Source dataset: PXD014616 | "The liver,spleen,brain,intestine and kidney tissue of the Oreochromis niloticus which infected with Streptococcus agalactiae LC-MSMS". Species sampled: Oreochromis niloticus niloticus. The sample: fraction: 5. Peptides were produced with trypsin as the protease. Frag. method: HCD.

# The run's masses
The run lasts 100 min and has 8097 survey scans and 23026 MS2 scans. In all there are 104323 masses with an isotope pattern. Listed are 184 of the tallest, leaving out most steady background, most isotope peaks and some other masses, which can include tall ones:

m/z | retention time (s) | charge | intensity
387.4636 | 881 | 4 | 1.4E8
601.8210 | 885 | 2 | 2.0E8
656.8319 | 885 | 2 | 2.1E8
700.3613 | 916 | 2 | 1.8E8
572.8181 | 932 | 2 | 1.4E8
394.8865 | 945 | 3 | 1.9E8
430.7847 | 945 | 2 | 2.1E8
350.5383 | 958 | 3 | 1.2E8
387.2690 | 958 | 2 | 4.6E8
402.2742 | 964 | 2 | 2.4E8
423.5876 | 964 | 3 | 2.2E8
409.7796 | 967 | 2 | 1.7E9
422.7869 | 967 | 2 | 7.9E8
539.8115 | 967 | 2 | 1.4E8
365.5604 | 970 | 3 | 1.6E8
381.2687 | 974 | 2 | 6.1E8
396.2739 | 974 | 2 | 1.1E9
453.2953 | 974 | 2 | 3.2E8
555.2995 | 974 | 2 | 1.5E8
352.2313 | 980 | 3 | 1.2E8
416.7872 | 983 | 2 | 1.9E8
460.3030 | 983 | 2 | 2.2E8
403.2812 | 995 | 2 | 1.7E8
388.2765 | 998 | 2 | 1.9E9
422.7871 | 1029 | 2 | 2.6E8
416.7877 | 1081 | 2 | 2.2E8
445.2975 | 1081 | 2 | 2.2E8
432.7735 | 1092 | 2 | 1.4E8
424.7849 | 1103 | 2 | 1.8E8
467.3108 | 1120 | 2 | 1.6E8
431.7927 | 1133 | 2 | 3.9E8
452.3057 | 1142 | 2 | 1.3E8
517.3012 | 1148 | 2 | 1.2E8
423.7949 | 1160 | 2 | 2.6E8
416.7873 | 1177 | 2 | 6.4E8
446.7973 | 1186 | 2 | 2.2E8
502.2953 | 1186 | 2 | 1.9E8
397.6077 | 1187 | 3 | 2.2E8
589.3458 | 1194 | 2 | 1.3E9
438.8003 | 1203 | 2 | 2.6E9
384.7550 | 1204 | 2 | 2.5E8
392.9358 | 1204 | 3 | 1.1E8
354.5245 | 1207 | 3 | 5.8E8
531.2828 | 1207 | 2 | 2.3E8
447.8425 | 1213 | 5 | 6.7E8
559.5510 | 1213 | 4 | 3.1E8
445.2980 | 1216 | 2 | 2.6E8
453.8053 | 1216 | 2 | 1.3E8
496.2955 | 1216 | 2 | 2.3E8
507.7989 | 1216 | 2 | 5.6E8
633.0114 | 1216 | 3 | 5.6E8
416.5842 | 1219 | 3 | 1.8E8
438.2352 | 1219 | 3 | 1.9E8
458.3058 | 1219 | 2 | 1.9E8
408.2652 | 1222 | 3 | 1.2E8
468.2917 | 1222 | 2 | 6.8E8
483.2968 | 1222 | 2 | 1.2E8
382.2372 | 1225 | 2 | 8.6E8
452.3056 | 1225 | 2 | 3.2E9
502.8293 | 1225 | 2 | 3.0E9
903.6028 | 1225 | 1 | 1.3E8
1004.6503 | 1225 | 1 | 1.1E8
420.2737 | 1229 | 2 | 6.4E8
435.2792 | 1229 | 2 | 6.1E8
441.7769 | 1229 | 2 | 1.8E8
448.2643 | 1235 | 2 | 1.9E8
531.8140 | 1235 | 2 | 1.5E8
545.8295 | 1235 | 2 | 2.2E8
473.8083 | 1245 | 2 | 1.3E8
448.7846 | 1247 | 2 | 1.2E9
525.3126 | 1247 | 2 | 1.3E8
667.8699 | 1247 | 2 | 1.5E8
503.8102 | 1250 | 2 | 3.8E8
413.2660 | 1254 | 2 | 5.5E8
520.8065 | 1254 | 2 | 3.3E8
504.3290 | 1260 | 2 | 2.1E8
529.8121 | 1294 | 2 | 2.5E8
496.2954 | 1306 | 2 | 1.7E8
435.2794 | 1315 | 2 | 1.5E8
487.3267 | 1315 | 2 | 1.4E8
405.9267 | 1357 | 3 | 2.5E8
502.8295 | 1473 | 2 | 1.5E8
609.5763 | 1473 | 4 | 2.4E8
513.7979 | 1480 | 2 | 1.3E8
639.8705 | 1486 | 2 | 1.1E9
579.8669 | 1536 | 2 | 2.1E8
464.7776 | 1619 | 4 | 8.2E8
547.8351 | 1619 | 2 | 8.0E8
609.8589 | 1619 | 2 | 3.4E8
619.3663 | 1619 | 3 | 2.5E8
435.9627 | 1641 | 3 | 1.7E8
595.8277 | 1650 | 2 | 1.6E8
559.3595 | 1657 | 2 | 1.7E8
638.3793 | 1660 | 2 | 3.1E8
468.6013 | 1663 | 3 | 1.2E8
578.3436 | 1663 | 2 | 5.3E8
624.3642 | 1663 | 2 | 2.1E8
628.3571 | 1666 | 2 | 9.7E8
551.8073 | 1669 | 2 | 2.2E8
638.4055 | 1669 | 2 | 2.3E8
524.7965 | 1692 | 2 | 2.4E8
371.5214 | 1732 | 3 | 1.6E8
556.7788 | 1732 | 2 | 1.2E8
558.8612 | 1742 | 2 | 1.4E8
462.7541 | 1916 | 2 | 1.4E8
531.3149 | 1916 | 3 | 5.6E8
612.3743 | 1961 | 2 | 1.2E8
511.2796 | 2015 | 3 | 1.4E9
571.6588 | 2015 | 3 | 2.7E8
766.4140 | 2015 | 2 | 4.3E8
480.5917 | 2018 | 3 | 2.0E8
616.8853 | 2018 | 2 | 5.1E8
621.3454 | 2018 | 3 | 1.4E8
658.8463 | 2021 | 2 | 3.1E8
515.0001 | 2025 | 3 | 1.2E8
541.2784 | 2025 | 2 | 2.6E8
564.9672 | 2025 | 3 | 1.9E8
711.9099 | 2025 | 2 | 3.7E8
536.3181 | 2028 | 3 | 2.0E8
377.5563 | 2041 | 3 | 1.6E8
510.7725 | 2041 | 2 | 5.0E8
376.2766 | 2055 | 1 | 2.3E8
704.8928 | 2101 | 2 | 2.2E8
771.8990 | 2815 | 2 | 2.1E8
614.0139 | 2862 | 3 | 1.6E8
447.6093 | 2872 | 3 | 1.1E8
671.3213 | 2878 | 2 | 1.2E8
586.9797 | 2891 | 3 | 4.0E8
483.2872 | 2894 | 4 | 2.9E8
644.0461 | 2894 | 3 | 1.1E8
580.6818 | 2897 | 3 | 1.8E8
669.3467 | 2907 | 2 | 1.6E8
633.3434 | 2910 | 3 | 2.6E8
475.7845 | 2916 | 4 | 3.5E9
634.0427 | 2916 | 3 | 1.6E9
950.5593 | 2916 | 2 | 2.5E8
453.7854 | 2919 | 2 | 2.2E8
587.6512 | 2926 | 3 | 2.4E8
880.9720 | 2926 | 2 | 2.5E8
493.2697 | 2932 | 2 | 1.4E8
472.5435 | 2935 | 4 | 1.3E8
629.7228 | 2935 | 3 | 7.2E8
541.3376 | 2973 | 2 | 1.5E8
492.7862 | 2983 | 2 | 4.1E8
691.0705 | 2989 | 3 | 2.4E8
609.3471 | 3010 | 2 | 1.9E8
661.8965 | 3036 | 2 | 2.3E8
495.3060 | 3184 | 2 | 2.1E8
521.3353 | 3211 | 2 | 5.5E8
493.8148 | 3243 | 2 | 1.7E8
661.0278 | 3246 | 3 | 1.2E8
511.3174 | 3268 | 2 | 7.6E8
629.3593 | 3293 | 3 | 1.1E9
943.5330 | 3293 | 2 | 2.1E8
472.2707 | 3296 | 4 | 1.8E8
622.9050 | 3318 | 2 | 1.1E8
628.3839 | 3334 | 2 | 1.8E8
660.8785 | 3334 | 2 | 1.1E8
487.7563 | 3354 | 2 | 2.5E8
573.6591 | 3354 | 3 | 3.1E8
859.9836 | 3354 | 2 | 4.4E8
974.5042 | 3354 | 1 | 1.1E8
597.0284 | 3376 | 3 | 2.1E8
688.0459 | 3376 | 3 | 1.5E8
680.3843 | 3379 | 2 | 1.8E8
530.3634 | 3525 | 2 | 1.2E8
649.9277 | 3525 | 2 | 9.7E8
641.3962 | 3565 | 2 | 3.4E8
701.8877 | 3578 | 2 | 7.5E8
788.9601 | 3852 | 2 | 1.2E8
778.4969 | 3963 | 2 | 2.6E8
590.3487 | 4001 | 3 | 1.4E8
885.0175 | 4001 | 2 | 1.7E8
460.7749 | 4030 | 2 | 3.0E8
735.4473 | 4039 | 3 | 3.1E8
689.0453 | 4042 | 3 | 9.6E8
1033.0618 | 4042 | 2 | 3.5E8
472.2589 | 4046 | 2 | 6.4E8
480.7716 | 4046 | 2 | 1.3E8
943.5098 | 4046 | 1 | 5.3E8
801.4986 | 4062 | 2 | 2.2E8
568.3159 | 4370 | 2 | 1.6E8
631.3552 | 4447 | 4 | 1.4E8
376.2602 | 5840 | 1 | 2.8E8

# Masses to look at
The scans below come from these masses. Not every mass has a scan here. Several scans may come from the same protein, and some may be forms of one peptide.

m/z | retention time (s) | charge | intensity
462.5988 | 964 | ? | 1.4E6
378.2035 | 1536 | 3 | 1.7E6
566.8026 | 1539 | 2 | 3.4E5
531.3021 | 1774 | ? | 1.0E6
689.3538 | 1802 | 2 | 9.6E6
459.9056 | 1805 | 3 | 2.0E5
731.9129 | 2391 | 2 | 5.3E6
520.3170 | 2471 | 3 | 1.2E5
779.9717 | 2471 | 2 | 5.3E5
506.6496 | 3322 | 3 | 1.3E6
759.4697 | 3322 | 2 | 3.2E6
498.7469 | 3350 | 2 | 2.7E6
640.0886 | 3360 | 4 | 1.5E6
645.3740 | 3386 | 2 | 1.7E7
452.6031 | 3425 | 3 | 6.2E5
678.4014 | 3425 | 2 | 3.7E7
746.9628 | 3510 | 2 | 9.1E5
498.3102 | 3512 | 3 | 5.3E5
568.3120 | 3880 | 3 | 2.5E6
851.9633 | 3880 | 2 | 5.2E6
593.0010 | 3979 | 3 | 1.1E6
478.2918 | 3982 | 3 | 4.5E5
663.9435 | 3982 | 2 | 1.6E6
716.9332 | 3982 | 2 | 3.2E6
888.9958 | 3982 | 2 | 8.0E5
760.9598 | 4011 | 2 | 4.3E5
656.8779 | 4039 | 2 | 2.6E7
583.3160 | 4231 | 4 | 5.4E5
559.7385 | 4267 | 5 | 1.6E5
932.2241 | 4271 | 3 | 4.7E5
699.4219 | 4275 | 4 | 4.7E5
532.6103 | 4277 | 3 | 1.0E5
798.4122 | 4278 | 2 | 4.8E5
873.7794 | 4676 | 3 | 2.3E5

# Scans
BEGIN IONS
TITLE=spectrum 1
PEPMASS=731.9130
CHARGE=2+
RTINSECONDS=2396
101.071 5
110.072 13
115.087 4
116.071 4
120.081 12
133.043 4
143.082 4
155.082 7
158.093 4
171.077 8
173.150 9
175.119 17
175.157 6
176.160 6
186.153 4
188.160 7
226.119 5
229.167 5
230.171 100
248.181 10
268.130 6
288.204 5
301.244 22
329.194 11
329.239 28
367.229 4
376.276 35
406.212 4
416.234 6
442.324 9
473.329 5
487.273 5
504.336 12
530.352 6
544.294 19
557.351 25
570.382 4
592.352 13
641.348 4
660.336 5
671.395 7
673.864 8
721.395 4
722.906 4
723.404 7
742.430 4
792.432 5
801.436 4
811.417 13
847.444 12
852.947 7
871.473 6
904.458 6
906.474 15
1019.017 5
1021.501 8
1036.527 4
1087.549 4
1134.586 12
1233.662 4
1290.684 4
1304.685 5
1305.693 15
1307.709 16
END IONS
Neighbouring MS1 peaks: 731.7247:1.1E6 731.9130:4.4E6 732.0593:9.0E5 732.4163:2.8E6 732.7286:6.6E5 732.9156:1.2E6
Top hit: [TMT6plex]-VLDNAESEK[TMT6plex]
Assignment confidence: high, 99%
Peak annotations: 230.171 -> intact tag | 376.276 -> y(1) | 329.239 -> b(1) | 557.351 -> b(3) | 301.244 -> a(1) | 906.474 -> y(6) | 592.352 -> y(3) | 1134.586 -> y(8) | 442.324 -> b(2) | 1021.501 -> y(7) | 723.404 -> parent-NH3^2+ | 671.395 -> b(4) | 871.473 -> b(6) | 792.432 -> y(5) | 721.395 -> y(4) | 1087.549 -> b(8) | 722.906 -> parent-H2O^2+ | 742.430 -> b(5)

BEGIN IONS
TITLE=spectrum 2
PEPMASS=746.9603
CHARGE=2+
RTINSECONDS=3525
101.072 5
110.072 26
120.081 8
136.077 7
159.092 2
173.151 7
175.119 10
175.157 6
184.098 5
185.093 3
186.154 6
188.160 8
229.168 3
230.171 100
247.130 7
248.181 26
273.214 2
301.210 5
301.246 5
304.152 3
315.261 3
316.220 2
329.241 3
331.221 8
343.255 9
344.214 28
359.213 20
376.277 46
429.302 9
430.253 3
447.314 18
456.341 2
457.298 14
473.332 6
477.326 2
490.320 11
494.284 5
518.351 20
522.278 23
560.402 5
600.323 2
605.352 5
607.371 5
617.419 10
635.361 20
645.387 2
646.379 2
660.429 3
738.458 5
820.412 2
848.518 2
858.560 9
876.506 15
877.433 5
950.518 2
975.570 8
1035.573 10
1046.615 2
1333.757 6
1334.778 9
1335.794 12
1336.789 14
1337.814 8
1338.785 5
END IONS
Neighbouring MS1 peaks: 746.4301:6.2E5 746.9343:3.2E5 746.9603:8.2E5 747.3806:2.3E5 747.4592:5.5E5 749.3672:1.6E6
Top hit: [TMT6plex]-EYIIQVAAK[TMT6plex]
Assignment confidence: high, 99%
Peak annotations: 230.171 -> intact tag | 376.277 -> y(1) | 522.278 -> b(2) | 635.361 -> b(3) | 359.213 -> b(1) | 518.351 -> y(3) | 447.314 -> y(2) | 876.506 -> b(5) | 617.419 -> y(4) | 429.302 -> y(2)-H2O | 858.560 -> y(6) | 975.570 -> b(6) | 331.221 -> a(1) | 136.077 -> Imm-Y | 494.284 -> a(2) | 101.072 -> Imm-Q | 607.371 -> a(3) | 1046.615 -> b(7)

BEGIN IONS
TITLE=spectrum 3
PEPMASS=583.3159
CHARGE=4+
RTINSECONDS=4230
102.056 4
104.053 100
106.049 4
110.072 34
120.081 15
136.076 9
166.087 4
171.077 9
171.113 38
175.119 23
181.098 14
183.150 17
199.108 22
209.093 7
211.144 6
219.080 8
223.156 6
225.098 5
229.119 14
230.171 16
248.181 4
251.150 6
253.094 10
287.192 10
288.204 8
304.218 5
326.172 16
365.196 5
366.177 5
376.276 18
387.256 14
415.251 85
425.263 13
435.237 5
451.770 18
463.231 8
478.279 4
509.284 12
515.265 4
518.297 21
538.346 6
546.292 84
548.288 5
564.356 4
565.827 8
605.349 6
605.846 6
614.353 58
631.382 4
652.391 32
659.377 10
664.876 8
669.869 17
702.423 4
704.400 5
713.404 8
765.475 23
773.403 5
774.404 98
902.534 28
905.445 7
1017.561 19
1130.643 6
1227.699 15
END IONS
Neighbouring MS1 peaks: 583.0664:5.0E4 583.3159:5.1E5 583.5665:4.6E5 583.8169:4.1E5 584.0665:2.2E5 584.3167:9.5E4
Top hit: [TMT6plex]-GQMIDMPTPLDHINLHIR
Assignment confidence: high, 99%
Peak annotations: 104.053 -> Imm-M | 774.404 -> b(5) | 415.251 -> b(2) | 546.292 -> b(3) | 614.353 -> y(10)^2+ | 171.113 -> int. PT-CO | 110.072 -> Imm-H | 652.391 -> y(5) | 902.534 -> y(7) | 175.119 -> y(1) | 765.475 -> y(6) | 199.108 -> int. PT | 518.297 -> a(3) | 1017.561 -> y(8) | 451.770 -> y(7)^2+ | 183.150 -> int. PL-CO | 230.171 -> intact tag | 326.172 -> int. PLD | 1227.699 -> y(10) | 387.256 -> a(2) | 181.098 -> int. PT-H2O | 229.119 -> int. ID | 425.263 -> y(3) | 509.284 -> y(8)^2+ | 659.377 -> b(4) | 287.192 -> b(1) | 253.094 -> int. DH | 664.876 -> y(11)^2+ | 713.404 -> y(12)^2+ | 288.204 -> y(2) | 565.827 -> y(9)^2+ | 463.231 -> int. PLDH | 905.445 -> b(6) | 605.846 -> y(10)-H2O^2+ iso1 | 251.150 -> int. HI | 211.144 -> int. PL | 1130.643 -> y(9) | 605.349 -> y(10)-H2O^2+ | 538.346 -> y(4) | 223.156 -> int. HI-CO | 225.098 -> int. DH-CO | 704.400 -> y(12)-H2O^2+ | 366.177 -> int. LDH | 365.196 -> int. HIN | 478.279 -> int. HINL | 631.382 -> a(4)

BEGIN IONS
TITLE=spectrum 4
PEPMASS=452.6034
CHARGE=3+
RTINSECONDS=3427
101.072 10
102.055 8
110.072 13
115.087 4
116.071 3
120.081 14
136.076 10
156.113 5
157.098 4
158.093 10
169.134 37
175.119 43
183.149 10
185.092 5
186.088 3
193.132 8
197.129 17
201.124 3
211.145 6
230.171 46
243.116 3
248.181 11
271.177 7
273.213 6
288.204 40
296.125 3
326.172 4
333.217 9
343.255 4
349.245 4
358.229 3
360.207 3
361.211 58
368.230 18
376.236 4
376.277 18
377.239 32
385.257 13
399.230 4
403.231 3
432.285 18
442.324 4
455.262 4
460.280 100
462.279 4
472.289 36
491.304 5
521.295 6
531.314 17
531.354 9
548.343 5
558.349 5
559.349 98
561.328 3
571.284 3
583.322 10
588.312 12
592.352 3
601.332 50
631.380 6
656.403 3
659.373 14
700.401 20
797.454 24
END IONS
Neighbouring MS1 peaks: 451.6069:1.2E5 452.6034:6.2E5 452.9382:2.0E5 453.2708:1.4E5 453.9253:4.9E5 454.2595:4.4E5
Top hit: [TMT6plex]-MVVPVESPIR
Assignment confidence: high, 99%
Peak annotations: 460.280 -> b(2) | 559.349 -> b(3) | 361.211 -> b(1) | 601.332 -> y(5) | 230.171 -> intact tag | 175.119 -> y(1) | 288.204 -> y(2) | 169.134 -> int. VP-CO | 472.289 -> y(4) | 797.454 -> y(7) | 700.401 -> y(6) | 432.285 -> a(2) | 368.230 -> y(3)-NH3 | 197.129 -> int. VP | 385.257 -> y(3) | 583.322 -> y(5)-H2O | 183.149 -> int. PI-CO | 158.093 -> y(1)-NH3 | 333.217 -> a(1) | 531.354 -> a(3) | 102.055 -> Imm-E | 193.132 -> y(3)^2+ | 271.177 -> y(2)-NH3 | 211.145 -> int. PI | 185.092 -> int. SP | 326.172 -> int. PVE | 455.262 -> y(4)-NH3 | 399.230 -> y(7)^2+ | 157.098 -> int. SP-CO | 656.403 -> b(4)

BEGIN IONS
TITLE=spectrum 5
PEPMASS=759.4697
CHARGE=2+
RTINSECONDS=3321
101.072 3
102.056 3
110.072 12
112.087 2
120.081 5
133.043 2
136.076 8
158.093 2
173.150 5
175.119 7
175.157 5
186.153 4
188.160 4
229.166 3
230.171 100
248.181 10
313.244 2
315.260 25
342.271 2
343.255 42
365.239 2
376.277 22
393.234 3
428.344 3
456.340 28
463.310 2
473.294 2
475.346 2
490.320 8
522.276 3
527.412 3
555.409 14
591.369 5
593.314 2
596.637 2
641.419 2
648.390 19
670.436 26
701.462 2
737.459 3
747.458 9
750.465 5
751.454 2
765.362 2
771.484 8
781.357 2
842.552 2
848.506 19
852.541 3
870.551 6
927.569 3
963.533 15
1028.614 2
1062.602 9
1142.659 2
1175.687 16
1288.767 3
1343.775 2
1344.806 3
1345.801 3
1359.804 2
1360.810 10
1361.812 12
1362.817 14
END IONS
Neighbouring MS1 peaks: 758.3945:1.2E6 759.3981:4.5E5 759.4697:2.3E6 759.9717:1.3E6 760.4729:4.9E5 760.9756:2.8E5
Top hit: [TMT6plex]-ILVDTVGTNK[TMT6plex]
Assignment confidence: high, 99%
Peak annotations: 230.171 -> intact tag | 343.255 -> b(1) | 456.340 -> b(2) | 670.436 -> b(4) | 315.260 -> a(1) | 376.277 -> y(1) | 848.506 -> y(6) | 648.390 -> y(4) | 1175.687 -> y(9) | 963.533 -> y(7) | 555.409 -> b(3) | 1062.602 -> y(8) | 747.458 -> y(5) | 490.320 -> y(2) | 771.484 -> b(5) | 870.551 -> b(6) | 750.465 -> parent-H2O^2+ | 591.369 -> y(3) | 852.541 -> b(6)-H2O | 927.569 -> b(7) | 527.412 -> a(3) | 428.344 -> a(2) | 1142.659 -> b(9) | 842.552 -> a(6) | 473.294 -> y(2)-NH3 | 1028.614 -> b(8)

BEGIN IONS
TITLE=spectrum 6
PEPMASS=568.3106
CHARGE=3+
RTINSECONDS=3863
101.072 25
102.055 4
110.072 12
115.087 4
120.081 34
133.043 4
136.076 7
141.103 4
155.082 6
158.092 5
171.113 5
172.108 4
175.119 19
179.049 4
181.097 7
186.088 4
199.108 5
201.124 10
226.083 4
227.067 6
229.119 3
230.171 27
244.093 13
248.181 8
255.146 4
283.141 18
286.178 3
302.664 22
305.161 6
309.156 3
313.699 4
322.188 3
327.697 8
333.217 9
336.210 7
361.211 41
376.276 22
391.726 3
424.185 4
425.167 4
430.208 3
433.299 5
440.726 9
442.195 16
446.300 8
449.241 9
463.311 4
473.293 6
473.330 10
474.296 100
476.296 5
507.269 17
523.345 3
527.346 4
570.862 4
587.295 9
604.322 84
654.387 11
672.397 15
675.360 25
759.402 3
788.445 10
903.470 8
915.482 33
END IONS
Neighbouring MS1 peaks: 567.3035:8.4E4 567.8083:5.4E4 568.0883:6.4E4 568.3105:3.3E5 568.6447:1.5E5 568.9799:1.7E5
Top hit: [TMT6plex]-MIPTQDLAPGQFR
Assignment confidence: high, 99%
Peak annotations: 474.296 -> b(2) | 604.322 -> y(5) | 361.211 -> b(1) | 120.081 -> Imm-F | 915.482 -> b(6) | 230.171 -> intact tag | 101.072 -> Imm-Q | 675.360 -> y(6) | 302.664 -> y(5)^2+ | 175.119 -> y(1) | 283.141 -> int. PGQ | 507.269 -> y(4) | 442.195 -> int. PTQD | 672.397 -> b(4) | 244.093 -> int. QD | 654.387 -> b(4)-H2O | 788.445 -> y(7) | 201.124 -> int. DL-CO | 587.295 -> y(5)-NH3 | 333.217 -> a(1) | 446.300 -> a(2) | 903.470 -> y(8) | 181.097 -> int. PT-H2O | 305.161 -> y(2)-NH3 | 155.082 -> int. PG | 199.108 -> int. PT | 171.113 -> int. PT-CO | 158.092 -> y(1)-NH3 | 186.088 -> int. GQ | 322.188 -> y(2) | 430.208 -> int. PGQF | 229.119 -> int. DL

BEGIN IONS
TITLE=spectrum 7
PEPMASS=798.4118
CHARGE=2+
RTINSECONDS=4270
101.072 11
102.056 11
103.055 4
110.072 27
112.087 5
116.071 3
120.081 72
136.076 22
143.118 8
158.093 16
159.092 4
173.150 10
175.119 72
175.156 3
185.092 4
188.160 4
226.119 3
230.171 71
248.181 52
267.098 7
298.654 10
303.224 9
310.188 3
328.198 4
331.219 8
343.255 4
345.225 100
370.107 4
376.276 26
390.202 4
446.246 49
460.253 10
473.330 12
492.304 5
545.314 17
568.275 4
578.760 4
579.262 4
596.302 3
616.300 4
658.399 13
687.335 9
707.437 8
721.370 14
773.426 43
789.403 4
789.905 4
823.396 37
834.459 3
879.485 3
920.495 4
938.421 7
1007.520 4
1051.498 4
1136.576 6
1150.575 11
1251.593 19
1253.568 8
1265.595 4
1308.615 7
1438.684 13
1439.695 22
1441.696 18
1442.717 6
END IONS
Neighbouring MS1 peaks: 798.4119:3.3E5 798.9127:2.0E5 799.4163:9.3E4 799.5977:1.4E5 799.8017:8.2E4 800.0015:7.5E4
Top hit: [TMT6plex]-TDVLDFSEDGLR
Assignment confidence: high, 99%
Peak annotations: 345.225 -> y(3) | 120.081 -> Imm-F | 175.119 -> y(1) | 230.171 -> intact tag | 446.246 -> b(2) | 773.426 -> b(5) | 823.396 -> y(7) | 1251.593 -> b(9) | 545.314 -> b(3) | 158.093 -> y(1)-NH3 | 658.399 -> b(4) | 1150.575 -> y(10) | 102.056 -> Imm-E | 460.253 -> y(4) | 303.224 -> a(1) | 331.219 -> b(1) | 938.421 -> y(8) | 1308.615 -> b(10) | 1136.576 -> b(8) | 112.087 -> Imm-R-NH3 | 1007.520 -> b(7) | 328.198 -> y(3)-NH3 | 1051.498 -> y(9) | 789.905 -> parent-NH3^2+ | 920.495 -> b(6) | 789.403 -> parent-H2O^2+ | 1265.595 -> y(11)

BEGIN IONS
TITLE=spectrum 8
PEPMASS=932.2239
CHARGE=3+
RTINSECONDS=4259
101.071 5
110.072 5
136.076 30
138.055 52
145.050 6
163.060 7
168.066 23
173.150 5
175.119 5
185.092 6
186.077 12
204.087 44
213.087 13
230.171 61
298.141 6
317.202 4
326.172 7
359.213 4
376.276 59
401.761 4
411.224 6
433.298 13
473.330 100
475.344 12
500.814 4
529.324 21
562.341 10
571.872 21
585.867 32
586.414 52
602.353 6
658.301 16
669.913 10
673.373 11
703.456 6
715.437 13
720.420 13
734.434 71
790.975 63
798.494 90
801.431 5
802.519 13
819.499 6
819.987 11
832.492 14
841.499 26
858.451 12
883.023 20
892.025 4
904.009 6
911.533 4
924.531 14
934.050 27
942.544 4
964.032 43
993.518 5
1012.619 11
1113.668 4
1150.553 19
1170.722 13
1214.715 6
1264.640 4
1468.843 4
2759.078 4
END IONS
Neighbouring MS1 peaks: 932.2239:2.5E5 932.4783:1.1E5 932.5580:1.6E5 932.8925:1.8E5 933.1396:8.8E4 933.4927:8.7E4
Top hit: [TMT6plex]-QSK[TMT6plex]PTGLPAEITTTLPDLPK[TMT6plex]
Assignment confidence: high, 98%
Peak annotations: 473.330 -> y(2) | 798.494 -> y(5) | 734.434 -> b(10)^2+ | 790.975 -> b(11)^2+ | 230.171 -> intact tag | 376.276 -> y(1) | 586.414 -> y(3) | 585.867 -> b(7)^2+ | 841.499 -> b(12)^2+ | 529.324 -> b(6)^2+ | 883.023 -> b(13)-H2O^2+ | 832.492 -> b(12)-H2O^2+ | 802.519 -> b(3) | 720.420 -> y(11)-NH3^2+ | 1170.722 -> b(7) | 213.087 -> int. PD | 1012.619 -> y(7) | 669.913 -> b(9)^2+ | 326.172 -> int. LPD | 411.224 -> int. LPAE | 185.092 -> int. PD-CO | 298.141 -> int. PAE | 1214.715 -> y(9) | 101.071 -> Imm-Q | 942.544 -> b(14)^2+ | 401.761 -> b(3)^2+ | 500.814 -> b(5)^2+ | 1113.668 -> y(8) | 892.025 -> b(13)^2+

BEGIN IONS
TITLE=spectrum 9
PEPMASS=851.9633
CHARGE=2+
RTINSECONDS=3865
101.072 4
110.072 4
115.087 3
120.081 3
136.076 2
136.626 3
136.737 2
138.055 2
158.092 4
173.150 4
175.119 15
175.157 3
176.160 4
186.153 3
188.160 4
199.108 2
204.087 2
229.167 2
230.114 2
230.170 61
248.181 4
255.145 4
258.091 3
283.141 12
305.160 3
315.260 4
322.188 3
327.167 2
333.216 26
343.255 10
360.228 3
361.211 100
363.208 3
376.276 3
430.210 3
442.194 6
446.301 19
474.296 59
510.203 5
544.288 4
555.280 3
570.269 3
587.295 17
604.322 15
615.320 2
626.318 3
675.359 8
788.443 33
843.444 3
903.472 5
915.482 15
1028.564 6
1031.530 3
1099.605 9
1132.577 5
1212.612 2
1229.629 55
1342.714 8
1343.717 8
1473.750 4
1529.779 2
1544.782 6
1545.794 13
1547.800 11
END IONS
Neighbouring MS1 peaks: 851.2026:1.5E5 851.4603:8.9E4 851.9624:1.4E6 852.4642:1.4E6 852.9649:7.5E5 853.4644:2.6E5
The same neutral mass as scan 6, at another charge and at about the same time. Recurring here: scan 6's b(2), b(6), y(1), y(2), y(5), y(6), y(7) and y(8).
Top hit: [TMT6plex]-MIPTQDLAPGQFR
Assignment confidence: high, 99%
Peak annotations: 361.211 -> b(1) | 230.170 -> intact tag | 474.296 -> b(2) | 1229.629 -> y(11) | 788.443 -> y(7) | 333.216 -> a(1) | 446.301 -> a(2) | 587.295 -> y(5)-NH3 | 604.322 -> y(5) | 175.119 -> y(1) | 915.482 -> b(6) | 283.141 -> int. PGQ | 1099.605 -> b(8) | 1342.714 -> y(12) | 1343.717 -> y(12) iso1 | 675.359 -> y(6) | 442.194 -> int. PTQD | 1028.564 -> b(7) | 903.472 -> y(8) | 1132.577 -> y(10) | 101.072 -> Imm-Q | 158.092 -> y(1)-NH3 | 843.444 -> parent-NH3^2+ | 120.081 -> Imm-F | 305.160 -> y(2)-NH3 | 322.188 -> y(2) | 430.210 -> int. PGQF | 626.318 -> int. PTQDLA | 555.280 -> int. PTQDL | 1031.530 -> y(9) | 327.167 -> int. PTQ | 615.320 -> y(11)^2+ | 1212.612 -> y(11)-NH3 | 230.114 -> int. TQ | 199.108 -> int. PT

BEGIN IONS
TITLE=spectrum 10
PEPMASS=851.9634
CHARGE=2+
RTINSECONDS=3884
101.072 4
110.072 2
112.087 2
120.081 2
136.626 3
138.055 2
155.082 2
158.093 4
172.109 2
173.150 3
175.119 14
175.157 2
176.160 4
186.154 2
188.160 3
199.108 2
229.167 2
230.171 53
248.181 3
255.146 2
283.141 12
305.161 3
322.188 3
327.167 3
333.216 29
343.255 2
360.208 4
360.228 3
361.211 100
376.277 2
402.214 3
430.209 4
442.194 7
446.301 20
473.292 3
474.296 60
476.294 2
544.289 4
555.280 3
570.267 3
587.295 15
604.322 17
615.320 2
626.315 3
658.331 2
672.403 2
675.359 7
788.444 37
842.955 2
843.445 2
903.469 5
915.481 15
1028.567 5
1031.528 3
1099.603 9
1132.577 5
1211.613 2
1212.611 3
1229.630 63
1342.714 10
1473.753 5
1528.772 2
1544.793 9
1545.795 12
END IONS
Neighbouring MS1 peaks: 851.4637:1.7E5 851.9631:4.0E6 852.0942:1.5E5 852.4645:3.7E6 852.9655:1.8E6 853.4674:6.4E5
Same precursor as scan 9 and at about the same time. Shared peaks include that scan's y(6), y(7), y(8), y(9), y(10), y(11), y(11)^2+ and y(12).
Top hit: [TMT6plex]-MIPTQDLAPGQFR
Assignment confidence: high, 99%
Peak annotations: 361.211 -> b(1) | 1229.630 -> y(11) | 474.296 -> b(2) | 230.171 -> intact tag | 788.444 -> y(7) | 333.216 -> a(1) | 446.301 -> a(2) | 604.322 -> y(5) | 915.481 -> b(6) | 587.295 -> y(5)-NH3 | 175.119 -> y(1) | 283.141 -> int. PGQ | 1342.714 -> y(12) | 1099.603 -> b(8) | 675.359 -> y(6) | 442.194 -> int. PTQD | 1028.567 -> b(7) | 1132.577 -> y(10) | 903.469 -> y(8) | 101.072 -> Imm-Q | 430.209 -> int. PGQF | 158.093 -> y(1)-NH3 | 555.280 -> int. PTQDL | 1212.611 -> y(11)-NH3 | 322.188 -> y(2) | 327.167 -> int. PTQ | 305.161 -> y(2)-NH3 | 626.315 -> int. PTQDLA | 1031.528 -> y(9) | 843.445 -> parent-NH3^2+ | 199.108 -> int. PT | 658.331 -> y(6)-NH3 | 120.081 -> Imm-F | 672.403 -> b(4) | 842.955 -> parent-H2O^2+ | 112.087 -> Imm-R-NH3 | 155.082 -> int. PG | 1211.613 -> y(11)-H2O | 615.320 -> y(11)^2+

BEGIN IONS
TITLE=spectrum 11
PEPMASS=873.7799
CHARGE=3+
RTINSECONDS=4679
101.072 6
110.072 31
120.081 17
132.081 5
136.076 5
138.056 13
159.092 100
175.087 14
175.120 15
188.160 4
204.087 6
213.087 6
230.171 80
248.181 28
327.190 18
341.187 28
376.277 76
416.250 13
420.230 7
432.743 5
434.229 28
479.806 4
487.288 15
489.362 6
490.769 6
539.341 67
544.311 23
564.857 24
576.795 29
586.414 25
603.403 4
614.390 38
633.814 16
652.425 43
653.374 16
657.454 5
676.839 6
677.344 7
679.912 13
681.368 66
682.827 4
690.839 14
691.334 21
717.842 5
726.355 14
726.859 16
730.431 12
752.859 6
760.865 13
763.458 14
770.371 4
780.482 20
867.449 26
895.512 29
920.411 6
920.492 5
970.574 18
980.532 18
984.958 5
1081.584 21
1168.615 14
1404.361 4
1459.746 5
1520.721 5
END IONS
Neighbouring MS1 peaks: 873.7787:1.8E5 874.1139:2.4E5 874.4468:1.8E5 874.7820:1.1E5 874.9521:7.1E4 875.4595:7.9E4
Top hit: [TMT6plex]-WAGHWLGDNNASWDQLYK[TMT6plex]
Assignment confidence: high, 99%
Peak annotations: 159.092 -> Imm-W | 230.171 -> intact tag | 376.277 -> y(1) | 539.341 -> y(2) | 681.368 -> b(4) | 652.425 -> y(3) | 110.072 -> Imm-H | 576.795 -> b(8)^2+ | 895.512 -> y(5) | 341.187 -> b(4)^2+ | 434.229 -> b(5)^2+ | 867.449 -> b(5) | 544.311 -> b(3) | 691.334 -> b(10)^2+ iso1 | 1081.584 -> y(6) | 780.482 -> y(4) | 980.532 -> b(6) | 653.374 -> a(4) | 726.859 -> b(11)^2+ iso1 | 633.814 -> b(9)^2+ | 487.288 -> b(2) | 690.839 -> b(10)^2+ | 726.355 -> b(11)^2+ | 1168.615 -> y(7) | 763.458 -> y(4)-NH3 | 416.250 -> b(1) | 760.865 -> b(12)-H2O^2+ | 490.769 -> b(6)^2+ | 101.072 -> Imm-Q | 717.842 -> b(11)-NH3^2+ | 136.076 -> Imm-Y | 1520.721 -> b(12)-H2O

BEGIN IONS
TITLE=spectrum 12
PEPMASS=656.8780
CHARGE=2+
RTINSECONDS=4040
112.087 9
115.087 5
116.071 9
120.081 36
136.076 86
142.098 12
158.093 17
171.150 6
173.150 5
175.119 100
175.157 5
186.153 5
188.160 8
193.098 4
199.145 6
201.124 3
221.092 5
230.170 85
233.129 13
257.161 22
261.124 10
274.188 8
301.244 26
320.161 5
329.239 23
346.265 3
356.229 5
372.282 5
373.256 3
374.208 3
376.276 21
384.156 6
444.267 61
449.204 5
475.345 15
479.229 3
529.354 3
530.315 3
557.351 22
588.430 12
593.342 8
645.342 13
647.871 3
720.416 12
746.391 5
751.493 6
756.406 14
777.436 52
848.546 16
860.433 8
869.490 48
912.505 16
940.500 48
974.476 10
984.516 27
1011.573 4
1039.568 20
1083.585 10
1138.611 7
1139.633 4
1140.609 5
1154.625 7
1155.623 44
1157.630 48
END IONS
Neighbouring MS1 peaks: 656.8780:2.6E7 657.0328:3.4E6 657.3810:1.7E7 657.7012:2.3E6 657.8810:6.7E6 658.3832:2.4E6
Top hit: [TMT6plex]-VDIYGYVVR
Assignment confidence: high, 99%
Peak annotations: 175.119 -> y(1) | 136.076 -> Imm-Y | 230.170 -> intact tag | 444.267 -> b(2) | 777.436 -> b(5) | 869.490 -> y(7) | 940.500 -> b(6) | 984.516 -> y(8) | 301.244 -> a(1) | 329.239 -> b(1) | 557.351 -> b(3) | 257.161 -> y(2)-NH3 | 1039.568 -> b(7) | 158.093 -> y(1)-NH3 | 912.505 -> a(6) | 756.406 -> y(6) | 720.416 -> b(4) | 112.087 -> Imm-R-NH3 | 593.342 -> y(5) | 274.188 -> y(2) | 171.150 -> int. VV-CO | 199.145 -> int. VV | 384.156 -> int. YGY | 221.092 -> int. YG | 356.229 -> y(3)-NH3 | 320.161 -> int. GYV | 449.204 -> int. DIYG | 1011.573 -> a(7) | 193.098 -> int. YG-CO | 529.354 -> a(3) | 647.871 -> parent-H2O^2+ | 373.256 -> y(3)

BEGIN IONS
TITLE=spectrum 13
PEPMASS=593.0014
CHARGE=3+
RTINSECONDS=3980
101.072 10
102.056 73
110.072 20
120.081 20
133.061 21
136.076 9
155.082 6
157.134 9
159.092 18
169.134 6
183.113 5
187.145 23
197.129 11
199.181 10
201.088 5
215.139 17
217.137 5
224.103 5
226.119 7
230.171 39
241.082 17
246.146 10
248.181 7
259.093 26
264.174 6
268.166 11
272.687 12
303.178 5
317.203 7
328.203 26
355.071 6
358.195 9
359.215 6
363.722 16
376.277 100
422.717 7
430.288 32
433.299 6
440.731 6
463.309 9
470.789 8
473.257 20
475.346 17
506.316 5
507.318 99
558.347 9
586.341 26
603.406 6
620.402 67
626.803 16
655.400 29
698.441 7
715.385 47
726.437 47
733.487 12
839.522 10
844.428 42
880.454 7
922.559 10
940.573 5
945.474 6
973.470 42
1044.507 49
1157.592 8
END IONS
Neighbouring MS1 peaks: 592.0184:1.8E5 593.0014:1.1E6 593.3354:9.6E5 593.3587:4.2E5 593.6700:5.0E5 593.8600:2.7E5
Top hit: [TMT6plex]-ENLEEEAIIMK[TMT6plex]
Assignment confidence: high, 99%
Peak annotations: 376.277 -> y(1) | 507.318 -> y(2) | 102.056 -> Imm-E | 620.402 -> y(3) | 1044.507 -> b(7) | 715.385 -> b(4) | 973.470 -> b(6) | 844.428 -> b(5) | 230.171 -> intact tag | 586.341 -> b(3) | 259.093 -> int. EE | 473.257 -> b(2) | 241.082 -> int. EE-H2O | 733.487 -> y(4) | 558.347 -> a(3) | 1157.592 -> b(8) | 359.215 -> b(1) | 945.474 -> a(6) | 201.088 -> int. EA

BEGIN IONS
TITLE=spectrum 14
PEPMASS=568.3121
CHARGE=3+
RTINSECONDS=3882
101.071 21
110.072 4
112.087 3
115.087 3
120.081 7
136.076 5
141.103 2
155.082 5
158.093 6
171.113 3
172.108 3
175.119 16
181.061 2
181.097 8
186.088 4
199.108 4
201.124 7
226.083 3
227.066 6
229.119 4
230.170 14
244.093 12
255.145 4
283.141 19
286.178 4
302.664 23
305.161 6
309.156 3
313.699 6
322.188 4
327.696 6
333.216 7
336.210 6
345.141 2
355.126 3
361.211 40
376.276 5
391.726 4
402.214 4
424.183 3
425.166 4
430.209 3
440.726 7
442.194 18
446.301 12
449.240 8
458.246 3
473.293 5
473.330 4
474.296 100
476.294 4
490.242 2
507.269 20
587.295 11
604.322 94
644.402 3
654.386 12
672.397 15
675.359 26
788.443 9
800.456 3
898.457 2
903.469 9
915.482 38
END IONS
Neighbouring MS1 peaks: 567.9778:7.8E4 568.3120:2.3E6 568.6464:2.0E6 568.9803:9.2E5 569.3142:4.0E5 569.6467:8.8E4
The same neutral mass as scan 10, in a different charge state and at about the same time. The peaks in common include that scan's b(4), b(6), y(1), y(2), y(5), y(6), y(7) and y(8).
Top hit: [TMT6plex]-MIPTQDLAPGQFR
Assignment confidence: high, 99%
Peak annotations: 474.296 -> b(2) | 604.322 -> y(5) | 361.211 -> b(1) | 915.482 -> b(6) | 675.359 -> y(6) | 302.664 -> y(5)^2+ | 101.071 -> Imm-Q | 507.269 -> y(4) | 283.141 -> int. PGQ | 442.194 -> int. PTQD | 175.119 -> y(1) | 672.397 -> b(4) | 230.170 -> intact tag | 654.386 -> b(4)-H2O | 244.093 -> int. QD | 446.301 -> a(2) | 587.295 -> y(5)-NH3 | 788.443 -> y(7) | 903.469 -> y(8) | 181.097 -> int. PT-H2O | 333.216 -> a(1) | 201.124 -> int. DL-CO | 120.081 -> Imm-F | 158.093 -> y(1)-NH3 | 305.161 -> y(2)-NH3 | 155.082 -> int. PG | 199.108 -> int. PT | 186.088 -> int. GQ | 229.119 -> int. DL | 322.188 -> y(2) | 171.113 -> int. PT-CO | 430.209 -> int. PGQF | 644.402 -> a(4) | 800.456 -> b(5) | 112.087 -> Imm-R-NH3 | 345.141 -> int. TQD | 898.457 -> b(6)-NH3 | 490.242 -> y(4)-NH3

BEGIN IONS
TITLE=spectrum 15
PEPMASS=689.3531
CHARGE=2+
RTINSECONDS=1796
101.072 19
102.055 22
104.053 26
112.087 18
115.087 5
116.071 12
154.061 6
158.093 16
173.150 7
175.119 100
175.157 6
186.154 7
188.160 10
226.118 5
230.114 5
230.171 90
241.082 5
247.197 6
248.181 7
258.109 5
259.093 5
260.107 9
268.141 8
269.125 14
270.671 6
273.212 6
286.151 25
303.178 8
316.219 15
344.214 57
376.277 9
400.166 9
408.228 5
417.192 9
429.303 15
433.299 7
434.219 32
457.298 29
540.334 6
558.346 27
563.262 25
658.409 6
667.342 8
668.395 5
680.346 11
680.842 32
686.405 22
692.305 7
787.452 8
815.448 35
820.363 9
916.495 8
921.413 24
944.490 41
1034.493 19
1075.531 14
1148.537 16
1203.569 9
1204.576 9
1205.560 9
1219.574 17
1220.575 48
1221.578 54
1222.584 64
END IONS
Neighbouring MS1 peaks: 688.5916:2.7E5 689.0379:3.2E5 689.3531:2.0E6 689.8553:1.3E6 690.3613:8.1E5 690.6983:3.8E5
Top hit: [TMT6plex]-NLTQEEMQR
Assignment confidence: high, 99%
Peak annotations: 175.119 -> y(1) | 230.171 -> intact tag | 344.214 -> b(1) | 944.490 -> b(6) | 815.448 -> b(5) | 680.842 -> parent-NH3^2+ | 434.219 -> y(3) | 457.298 -> b(2) | 558.346 -> b(3) | 104.053 -> Imm-M | 286.151 -> y(2)-NH3 | 563.262 -> y(4) | 921.413 -> y(7) | 686.405 -> b(4) | 102.055 -> Imm-E | 101.072 -> Imm-Q | 1034.493 -> y(8) | 112.087 -> Imm-R-NH3 | 158.093 -> y(1)-NH3 | 429.303 -> a(2) | 316.219 -> a(1) | 1075.531 -> b(7) | 680.346 -> parent-H2O^2+ | 820.363 -> y(6) | 417.192 -> y(3)-NH3 | 260.107 -> int. MQ | 916.495 -> a(6) | 303.178 -> y(2) | 787.452 -> a(5) | 692.305 -> y(5) | 658.409 -> a(4) | 540.334 -> b(3)-H2O | 259.093 -> int. EE | 258.109 -> int. QE | 241.082 -> int. EE-H2O | 230.114 -> int. TQ | 668.395 -> b(4)-H2O

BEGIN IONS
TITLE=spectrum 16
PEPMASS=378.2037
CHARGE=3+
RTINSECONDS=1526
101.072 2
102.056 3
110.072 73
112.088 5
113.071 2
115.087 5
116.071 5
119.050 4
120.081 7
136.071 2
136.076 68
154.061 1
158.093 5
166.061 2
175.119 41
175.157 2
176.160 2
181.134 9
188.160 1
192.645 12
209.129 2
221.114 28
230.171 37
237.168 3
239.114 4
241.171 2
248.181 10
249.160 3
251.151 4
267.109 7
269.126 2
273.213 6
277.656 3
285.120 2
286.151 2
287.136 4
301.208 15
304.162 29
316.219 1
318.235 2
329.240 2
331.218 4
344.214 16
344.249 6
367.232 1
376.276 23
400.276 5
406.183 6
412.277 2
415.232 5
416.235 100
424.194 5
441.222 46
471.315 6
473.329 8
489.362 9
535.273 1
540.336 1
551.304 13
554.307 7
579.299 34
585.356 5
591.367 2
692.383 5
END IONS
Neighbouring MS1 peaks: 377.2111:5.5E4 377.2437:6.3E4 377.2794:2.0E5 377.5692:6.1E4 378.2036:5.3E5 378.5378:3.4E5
Top hit: [TMT6plex]-ADYLHER
Assignment confidence: high, 99%
Peak annotations: 416.235 -> b(2) | 110.072 -> Imm-H | 136.076 -> Imm-Y | 441.222 -> y(3) | 175.119 -> y(1) | 230.171 -> intact tag | 579.299 -> b(3) | 304.162 -> y(2) | 221.114 -> y(3)^2+ | 301.208 -> b(1) | 551.304 -> a(3) | 267.109 -> int. HE | 554.307 -> y(4) | 273.213 -> a(1) | 112.088 -> Imm-R-NH3 | 158.093 -> y(1)-NH3 | 424.194 -> y(3)-NH3 | 692.383 -> b(4) | 251.151 -> int. LH | 287.136 -> y(2)-NH3 | 239.114 -> int. HE-CO | 277.656 -> y(4)^2+ | 102.056 -> Imm-E | 286.151 -> y(2)-H2O

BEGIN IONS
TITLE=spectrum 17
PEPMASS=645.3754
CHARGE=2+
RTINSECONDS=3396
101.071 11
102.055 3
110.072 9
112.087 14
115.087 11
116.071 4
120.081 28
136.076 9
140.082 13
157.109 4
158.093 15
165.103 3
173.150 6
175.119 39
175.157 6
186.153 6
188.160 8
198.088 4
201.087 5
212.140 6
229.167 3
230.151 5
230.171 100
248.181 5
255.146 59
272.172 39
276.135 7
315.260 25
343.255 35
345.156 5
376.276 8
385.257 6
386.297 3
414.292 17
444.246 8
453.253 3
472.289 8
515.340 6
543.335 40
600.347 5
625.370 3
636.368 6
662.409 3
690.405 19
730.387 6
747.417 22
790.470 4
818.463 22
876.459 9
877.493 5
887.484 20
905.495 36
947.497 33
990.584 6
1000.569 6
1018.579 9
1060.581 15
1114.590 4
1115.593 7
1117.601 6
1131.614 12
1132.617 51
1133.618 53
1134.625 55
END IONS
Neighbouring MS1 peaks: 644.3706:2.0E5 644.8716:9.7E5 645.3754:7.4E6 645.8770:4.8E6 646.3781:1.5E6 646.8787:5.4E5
Top hit: [TMT6plex]-LAEFQSIPR
Assignment confidence: high, 99%
Peak annotations: 230.171 -> intact tag | 255.146 -> y(2)-NH3 | 543.335 -> b(3) | 272.172 -> y(2) | 175.119 -> y(1) | 905.495 -> b(6) | 343.255 -> b(1) | 947.497 -> y(8) | 120.081 -> Imm-F | 315.260 -> a(1) | 818.463 -> b(5) | 747.417 -> y(6) | 887.484 -> b(6)-H2O | 690.405 -> b(4) | 414.292 -> b(2) | 158.093 -> y(1)-NH3 | 112.087 -> Imm-R-NH3 | 101.071 -> Imm-Q | 876.459 -> y(7) | 1018.579 -> b(7) | 472.289 -> y(4) | 276.135 -> int. FQ | 1000.569 -> b(7)-H2O | 385.257 -> y(3) | 636.368 -> parent-H2O^2+ | 515.340 -> a(3) | 990.584 -> a(7) | 730.387 -> y(6)-NH3 | 600.347 -> y(5) | 201.087 -> int. AE | 790.470 -> a(5) | 157.109 -> y(1)-H2O | 662.409 -> a(4) | 102.055 -> Imm-E | 386.297 -> a(2)

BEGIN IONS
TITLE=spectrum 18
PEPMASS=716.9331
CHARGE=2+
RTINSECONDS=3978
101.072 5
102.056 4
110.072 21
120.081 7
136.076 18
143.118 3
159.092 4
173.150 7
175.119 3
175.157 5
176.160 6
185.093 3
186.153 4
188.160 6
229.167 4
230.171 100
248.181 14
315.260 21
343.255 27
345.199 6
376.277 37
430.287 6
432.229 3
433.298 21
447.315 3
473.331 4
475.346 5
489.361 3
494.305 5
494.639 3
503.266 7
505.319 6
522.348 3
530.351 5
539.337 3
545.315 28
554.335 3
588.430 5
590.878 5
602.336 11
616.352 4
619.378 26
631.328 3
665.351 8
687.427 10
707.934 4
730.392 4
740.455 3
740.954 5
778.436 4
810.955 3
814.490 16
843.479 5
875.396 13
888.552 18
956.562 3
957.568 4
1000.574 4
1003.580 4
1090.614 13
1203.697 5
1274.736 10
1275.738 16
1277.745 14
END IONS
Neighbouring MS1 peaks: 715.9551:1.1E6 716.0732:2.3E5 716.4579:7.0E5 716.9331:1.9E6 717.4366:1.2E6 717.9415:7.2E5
Top hit: [TMT6plex]-ISDGIVWGK[TMT6plex]
Assignment confidence: high, 99%
Peak annotations: 230.171 -> intact tag | 376.277 -> y(1) | 545.315 -> b(3) | 343.255 -> b(1) | 619.378 -> y(3) | 433.298 -> y(2) | 315.260 -> a(1) | 888.552 -> y(6) | 814.490 -> b(6) | 1090.614 -> y(8) | 602.336 -> b(4) | 430.287 -> b(2) | 159.092 -> Imm-W | 707.934 -> parent-H2O^2+ | 1000.574 -> b(7) | 1003.580 -> y(7)

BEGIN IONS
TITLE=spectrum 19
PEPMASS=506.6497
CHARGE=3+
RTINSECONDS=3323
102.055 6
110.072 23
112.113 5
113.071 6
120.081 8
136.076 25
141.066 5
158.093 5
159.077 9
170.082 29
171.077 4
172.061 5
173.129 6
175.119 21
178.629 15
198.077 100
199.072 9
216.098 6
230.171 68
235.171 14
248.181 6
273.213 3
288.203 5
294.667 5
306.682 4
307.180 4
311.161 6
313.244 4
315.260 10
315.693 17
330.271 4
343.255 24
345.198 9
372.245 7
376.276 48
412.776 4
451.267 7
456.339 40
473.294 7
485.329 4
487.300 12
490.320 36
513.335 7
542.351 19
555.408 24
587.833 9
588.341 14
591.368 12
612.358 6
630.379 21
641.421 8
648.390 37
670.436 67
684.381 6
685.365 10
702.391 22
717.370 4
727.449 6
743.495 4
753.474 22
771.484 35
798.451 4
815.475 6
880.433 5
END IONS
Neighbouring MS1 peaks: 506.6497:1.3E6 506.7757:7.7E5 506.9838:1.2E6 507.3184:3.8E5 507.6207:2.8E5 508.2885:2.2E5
The same neutral mass as scan 5, at another charge and at about the same time. Shared peaks include scan 5's b(2), b(3), b(4), b(5), y(1), y(2), y(3) and y(4).
Top hit: [TMT6plex]-ILVDTVGTNK[TMT6plex]
Assignment confidence: high, 99%
Peak annotations: 230.171 -> intact tag | 670.436 -> b(4) | 376.276 -> y(1) | 456.339 -> b(2) | 648.390 -> y(4) | 490.320 -> y(2) | 771.484 -> b(5) | 343.255 -> b(1) | 555.408 -> b(3) | 753.474 -> b(5)-H2O | 630.379 -> y(4)-H2O | 315.693 -> y(4)-H2O^2+ | 588.341 -> y(9)^2+ | 591.368 -> y(3) | 315.260 -> a(1) | 159.077 -> int. GT | 473.294 -> y(2)-NH3 | 216.098 -> int. TN | 141.066 -> int. GT-H2O

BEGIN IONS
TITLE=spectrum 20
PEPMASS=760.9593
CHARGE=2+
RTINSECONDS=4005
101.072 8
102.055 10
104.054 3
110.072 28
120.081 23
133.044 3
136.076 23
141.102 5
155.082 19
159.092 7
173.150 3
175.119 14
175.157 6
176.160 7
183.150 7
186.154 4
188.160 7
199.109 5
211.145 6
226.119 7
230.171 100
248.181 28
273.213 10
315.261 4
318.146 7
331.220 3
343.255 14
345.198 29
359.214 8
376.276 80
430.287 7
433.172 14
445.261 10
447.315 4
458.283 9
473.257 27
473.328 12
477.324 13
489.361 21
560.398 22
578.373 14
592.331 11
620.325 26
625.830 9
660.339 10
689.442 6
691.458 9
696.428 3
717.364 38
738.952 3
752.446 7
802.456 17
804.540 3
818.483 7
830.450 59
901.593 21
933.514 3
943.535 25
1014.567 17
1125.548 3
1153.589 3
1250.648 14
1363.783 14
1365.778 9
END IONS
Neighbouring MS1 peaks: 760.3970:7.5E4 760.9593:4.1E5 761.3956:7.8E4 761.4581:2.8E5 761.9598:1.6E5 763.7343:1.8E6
Top hit: [TMT6plex]-DQFPLLTTK[TMT6plex]
Assignment confidence: high, 99%
Peak annotations: 230.171 -> intact tag | 376.276 -> y(1) | 345.198 -> b(1) | 473.257 -> b(2) | 620.325 -> b(3) | 120.081 -> Imm-F | 901.593 -> y(6) | 578.373 -> y(3) | 477.324 -> y(2) | 592.331 -> a(3) | 445.261 -> a(2) | 691.458 -> y(4) | 101.072 -> Imm-Q | 752.446 -> parent-NH3^2+ | 183.150 -> int. PL-CO | 211.145 -> int. PL | 804.540 -> y(5)

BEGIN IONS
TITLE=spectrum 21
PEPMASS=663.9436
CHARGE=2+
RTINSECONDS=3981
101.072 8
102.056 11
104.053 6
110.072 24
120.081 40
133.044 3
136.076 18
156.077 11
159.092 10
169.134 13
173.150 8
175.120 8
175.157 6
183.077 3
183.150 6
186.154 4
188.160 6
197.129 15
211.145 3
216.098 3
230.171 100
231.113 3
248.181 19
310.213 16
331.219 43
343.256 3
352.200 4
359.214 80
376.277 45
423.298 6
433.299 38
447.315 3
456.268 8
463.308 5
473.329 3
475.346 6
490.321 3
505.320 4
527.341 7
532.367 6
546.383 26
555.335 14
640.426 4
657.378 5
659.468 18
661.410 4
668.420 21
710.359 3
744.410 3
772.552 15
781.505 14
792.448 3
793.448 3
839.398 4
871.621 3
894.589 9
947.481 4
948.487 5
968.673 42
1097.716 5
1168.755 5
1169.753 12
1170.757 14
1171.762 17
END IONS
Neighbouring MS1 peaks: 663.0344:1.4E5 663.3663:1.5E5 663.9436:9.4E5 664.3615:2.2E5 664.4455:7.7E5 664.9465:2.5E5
Top hit: [TMT6plex]-EPVLLLGK[TMT6plex]
Assignment confidence: high, 99%
Peak annotations: 230.171 -> intact tag | 359.214 -> b(1) | 376.277 -> y(1) | 331.219 -> a(1) | 968.673 -> y(7) | 433.299 -> y(2) | 546.383 -> y(3) | 668.420 -> b(4) | 659.468 -> y(4) | 310.213 -> int. PVL | 197.129 -> int. PV | 772.552 -> y(5) | 781.505 -> b(5) | 555.335 -> b(3) | 169.134 -> int. PV-CO | 102.056 -> Imm-E | 894.589 -> b(6) | 456.268 -> b(2) | 527.341 -> a(3) | 423.298 -> int. PVLL | 640.426 -> a(4) | 871.621 -> y(6)

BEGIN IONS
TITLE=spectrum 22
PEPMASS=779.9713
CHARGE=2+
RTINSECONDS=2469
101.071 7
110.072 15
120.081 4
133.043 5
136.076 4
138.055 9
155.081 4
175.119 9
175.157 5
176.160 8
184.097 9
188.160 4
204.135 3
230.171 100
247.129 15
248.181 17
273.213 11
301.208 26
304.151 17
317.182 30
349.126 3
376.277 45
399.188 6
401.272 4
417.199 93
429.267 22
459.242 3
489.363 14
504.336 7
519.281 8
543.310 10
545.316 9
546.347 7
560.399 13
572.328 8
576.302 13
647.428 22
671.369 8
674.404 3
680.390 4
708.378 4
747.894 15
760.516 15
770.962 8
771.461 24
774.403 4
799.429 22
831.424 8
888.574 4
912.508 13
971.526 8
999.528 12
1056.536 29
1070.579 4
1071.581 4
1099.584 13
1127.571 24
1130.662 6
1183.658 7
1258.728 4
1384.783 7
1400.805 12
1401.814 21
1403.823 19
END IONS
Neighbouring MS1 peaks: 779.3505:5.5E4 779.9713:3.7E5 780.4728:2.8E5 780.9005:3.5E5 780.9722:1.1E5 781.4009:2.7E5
Top hit: [TMT6plex]-AQNQQLSALK[TMT6plex]
Assignment confidence: high, 99%
Peak annotations: 230.171 -> intact tag | 376.277 -> y(1) | 301.208 -> b(1) | 771.461 -> parent-NH3^2+ | 429.267 -> b(2) | 647.428 -> y(4) | 799.429 -> b(5) | 760.516 -> y(5) | 489.363 -> y(2) | 912.508 -> b(6) | 560.399 -> y(3) | 273.213 -> a(1) | 543.310 -> b(3) | 671.369 -> b(4) | 770.962 -> parent-H2O^2+ | 101.071 -> Imm-Q | 1183.658 -> b(9) | 1130.662 -> y(8) | 1071.581 -> b(8) iso1 | 401.272 -> a(2) | 1258.728 -> y(9) | 1070.579 -> b(8) | 888.574 -> y(6)

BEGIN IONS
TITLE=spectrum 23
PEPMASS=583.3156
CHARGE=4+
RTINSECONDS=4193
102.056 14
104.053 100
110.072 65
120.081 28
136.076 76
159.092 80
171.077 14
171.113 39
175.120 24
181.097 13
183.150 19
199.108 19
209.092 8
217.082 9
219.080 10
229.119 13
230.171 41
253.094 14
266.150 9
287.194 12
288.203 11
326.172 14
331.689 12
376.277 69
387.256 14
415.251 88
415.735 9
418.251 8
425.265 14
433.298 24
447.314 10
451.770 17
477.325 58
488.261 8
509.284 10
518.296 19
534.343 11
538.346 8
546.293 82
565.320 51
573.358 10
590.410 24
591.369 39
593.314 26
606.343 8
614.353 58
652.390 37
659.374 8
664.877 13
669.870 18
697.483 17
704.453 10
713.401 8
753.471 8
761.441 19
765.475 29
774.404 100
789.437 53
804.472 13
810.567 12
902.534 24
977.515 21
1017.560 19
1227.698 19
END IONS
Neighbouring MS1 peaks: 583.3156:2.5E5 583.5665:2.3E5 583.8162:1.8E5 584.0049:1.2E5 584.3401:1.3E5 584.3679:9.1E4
The same precursor as scan 3. Recurring here: that scan's y(7), y(7)^2+, y(8), y(8)^2+, y(10), y(10)^2+, y(11)^2+ and y(12)^2+.
Top hit: [TMT6plex]-GQMIDMPTPLDHINLHIR
Assignment confidence: high, 99%
Peak annotations: 104.053 -> Imm-M | 774.404 -> b(5) | 415.251 -> b(2) | 546.293 -> b(3) | 110.072 -> Imm-H | 614.353 -> y(10)^2+ | 230.171 -> intact tag | 171.113 -> int. PT-CO | 652.390 -> y(5) | 765.475 -> y(6) | 902.534 -> y(7) | 175.120 -> y(1) | 199.108 -> int. PT | 518.296 -> a(3) | 1227.698 -> y(10) | 1017.560 -> y(8) | 451.770 -> y(7)^2+ | 326.172 -> int. PLD | 253.094 -> int. DH | 387.256 -> a(2) | 425.265 -> y(3) | 181.097 -> int. PT-H2O | 229.119 -> int. ID | 664.877 -> y(11)^2+ | 287.194 -> b(1) | 288.203 -> y(2) | 509.284 -> y(8)^2+ | 538.346 -> y(4) | 713.401 -> y(12)^2+ | 659.374 -> b(4)

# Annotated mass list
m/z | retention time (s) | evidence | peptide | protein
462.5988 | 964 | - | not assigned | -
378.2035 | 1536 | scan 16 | [TMT6plex]-ADYLHER | alpha-glucosidase (A0A669BDD2)
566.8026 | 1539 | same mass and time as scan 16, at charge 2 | [TMT6plex]-ADYLHER | alpha-glucosidase (A0A669BDD2)
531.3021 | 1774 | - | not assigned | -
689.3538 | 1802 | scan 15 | [TMT6plex]-NLTQEEMQR | EIF3A
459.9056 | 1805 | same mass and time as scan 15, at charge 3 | [TMT6plex]-NLTQEEMQR | EIF3A
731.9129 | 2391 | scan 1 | [TMT6plex]-VLDNAESEK[TMT6plex] | ptprc
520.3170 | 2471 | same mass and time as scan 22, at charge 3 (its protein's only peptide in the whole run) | [TMT6plex]-AQNQQLSALK[TMT6plex] | ROCK2 (rests on one peptide)
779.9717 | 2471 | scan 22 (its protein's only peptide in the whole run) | [TMT6plex]-AQNQQLSALK[TMT6plex] | ROCK2 (rests on one peptide)
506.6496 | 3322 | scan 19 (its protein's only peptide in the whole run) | [TMT6plex]-ILVDTVGTNK[TMT6plex] | PUM3 (rests on one peptide)
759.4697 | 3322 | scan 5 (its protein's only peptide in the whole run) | [TMT6plex]-ILVDTVGTNK[TMT6plex] | PUM3 (rests on one peptide)
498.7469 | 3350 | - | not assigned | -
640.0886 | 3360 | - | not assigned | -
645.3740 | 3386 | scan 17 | [TMT6plex]-LAEFQSIPR | ptprc
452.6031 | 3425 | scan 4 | [TMT6plex]-MVVPVESPIR | COII
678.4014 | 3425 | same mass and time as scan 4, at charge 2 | [TMT6plex]-MVVPVESPIR | COII
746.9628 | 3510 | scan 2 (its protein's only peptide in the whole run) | [TMT6plex]-EYIIQVAAK[TMT6plex] | CNTFR (rests on one peptide)
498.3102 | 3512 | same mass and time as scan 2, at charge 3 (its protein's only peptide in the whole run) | [TMT6plex]-EYIIQVAAK[TMT6plex] | CNTFR (rests on one peptide)
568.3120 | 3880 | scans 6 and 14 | [TMT6plex]-MIPTQDLAPGQFR | COII
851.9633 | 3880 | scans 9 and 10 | [TMT6plex]-MIPTQDLAPGQFR | COII
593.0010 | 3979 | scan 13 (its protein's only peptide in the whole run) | [TMT6plex]-ENLEEEAIIMK[TMT6plex] | NDUFA13 (rests on one peptide)
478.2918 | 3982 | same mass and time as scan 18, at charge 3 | [TMT6plex]-ISDGIVWGK[TMT6plex] | alpha-glucosidase (A0A669BDD2)
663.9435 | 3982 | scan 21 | [TMT6plex]-EPVLLLGK[TMT6plex] | rps16
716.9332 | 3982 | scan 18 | [TMT6plex]-ISDGIVWGK[TMT6plex] | alpha-glucosidase (A0A669BDD2)
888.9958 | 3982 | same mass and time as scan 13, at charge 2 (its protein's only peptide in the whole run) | [TMT6plex]-ENLEEEAIIMK[TMT6plex] | NDUFA13 (rests on one peptide)
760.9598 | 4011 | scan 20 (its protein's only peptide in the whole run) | [TMT6plex]-DQFPLLTTK[TMT6plex] | TYMS (rests on one peptide)
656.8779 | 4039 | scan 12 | [TMT6plex]-VDIYGYVVR | ptprc
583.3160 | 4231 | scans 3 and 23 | [TMT6plex]-GQMIDMPTPLDHINLHIR | alpha-glucosidase (A0A669BDD2)
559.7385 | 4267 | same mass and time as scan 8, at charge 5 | [TMT6plex]-QSK[TMT6plex]PTGLPAEITTTLPDLPK[TMT6plex] | ptprc
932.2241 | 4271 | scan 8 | [TMT6plex]-QSK[TMT6plex]PTGLPAEITTTLPDLPK[TMT6plex] | ptprc
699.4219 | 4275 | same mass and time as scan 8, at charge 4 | [TMT6plex]-QSK[TMT6plex]PTGLPAEITTTLPDLPK[TMT6plex] | ptprc
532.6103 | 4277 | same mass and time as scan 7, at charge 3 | [TMT6plex]-TDVLDFSEDGLR | WAPL
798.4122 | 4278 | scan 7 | [TMT6plex]-TDVLDFSEDGLR | WAPL
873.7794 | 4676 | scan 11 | [TMT6plex]-WAGHWLGDNNASWDQLYK[TMT6plex] | alpha-glucosidase (A0A669BDD2)

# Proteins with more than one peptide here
- Scans 1, 8, 12 and 17: 4 peptides of Receptor-type tyrosine-protein phosphatase C (ptprc, I3JV28). These scans cover residues 366-385, 715-723, 940-948 and 1240-1248 of its 1377 residues.
- Scans 3, 11, 16, 18 and 23: 4 peptides of alpha-glucosidase (LOC100694894, A0A669BDD2). These scans cover residues 377-383, 1256-1264, 1425-1442 and 1605-1622 of its 1670 residues.
- Scans 4, 6, 9, 10 and 14: 2 peptides of Cytochrome c oxidase subunit 2 (COII, D2KP27). These scans cover residues 122-134 and 142-151 of its 230 residues.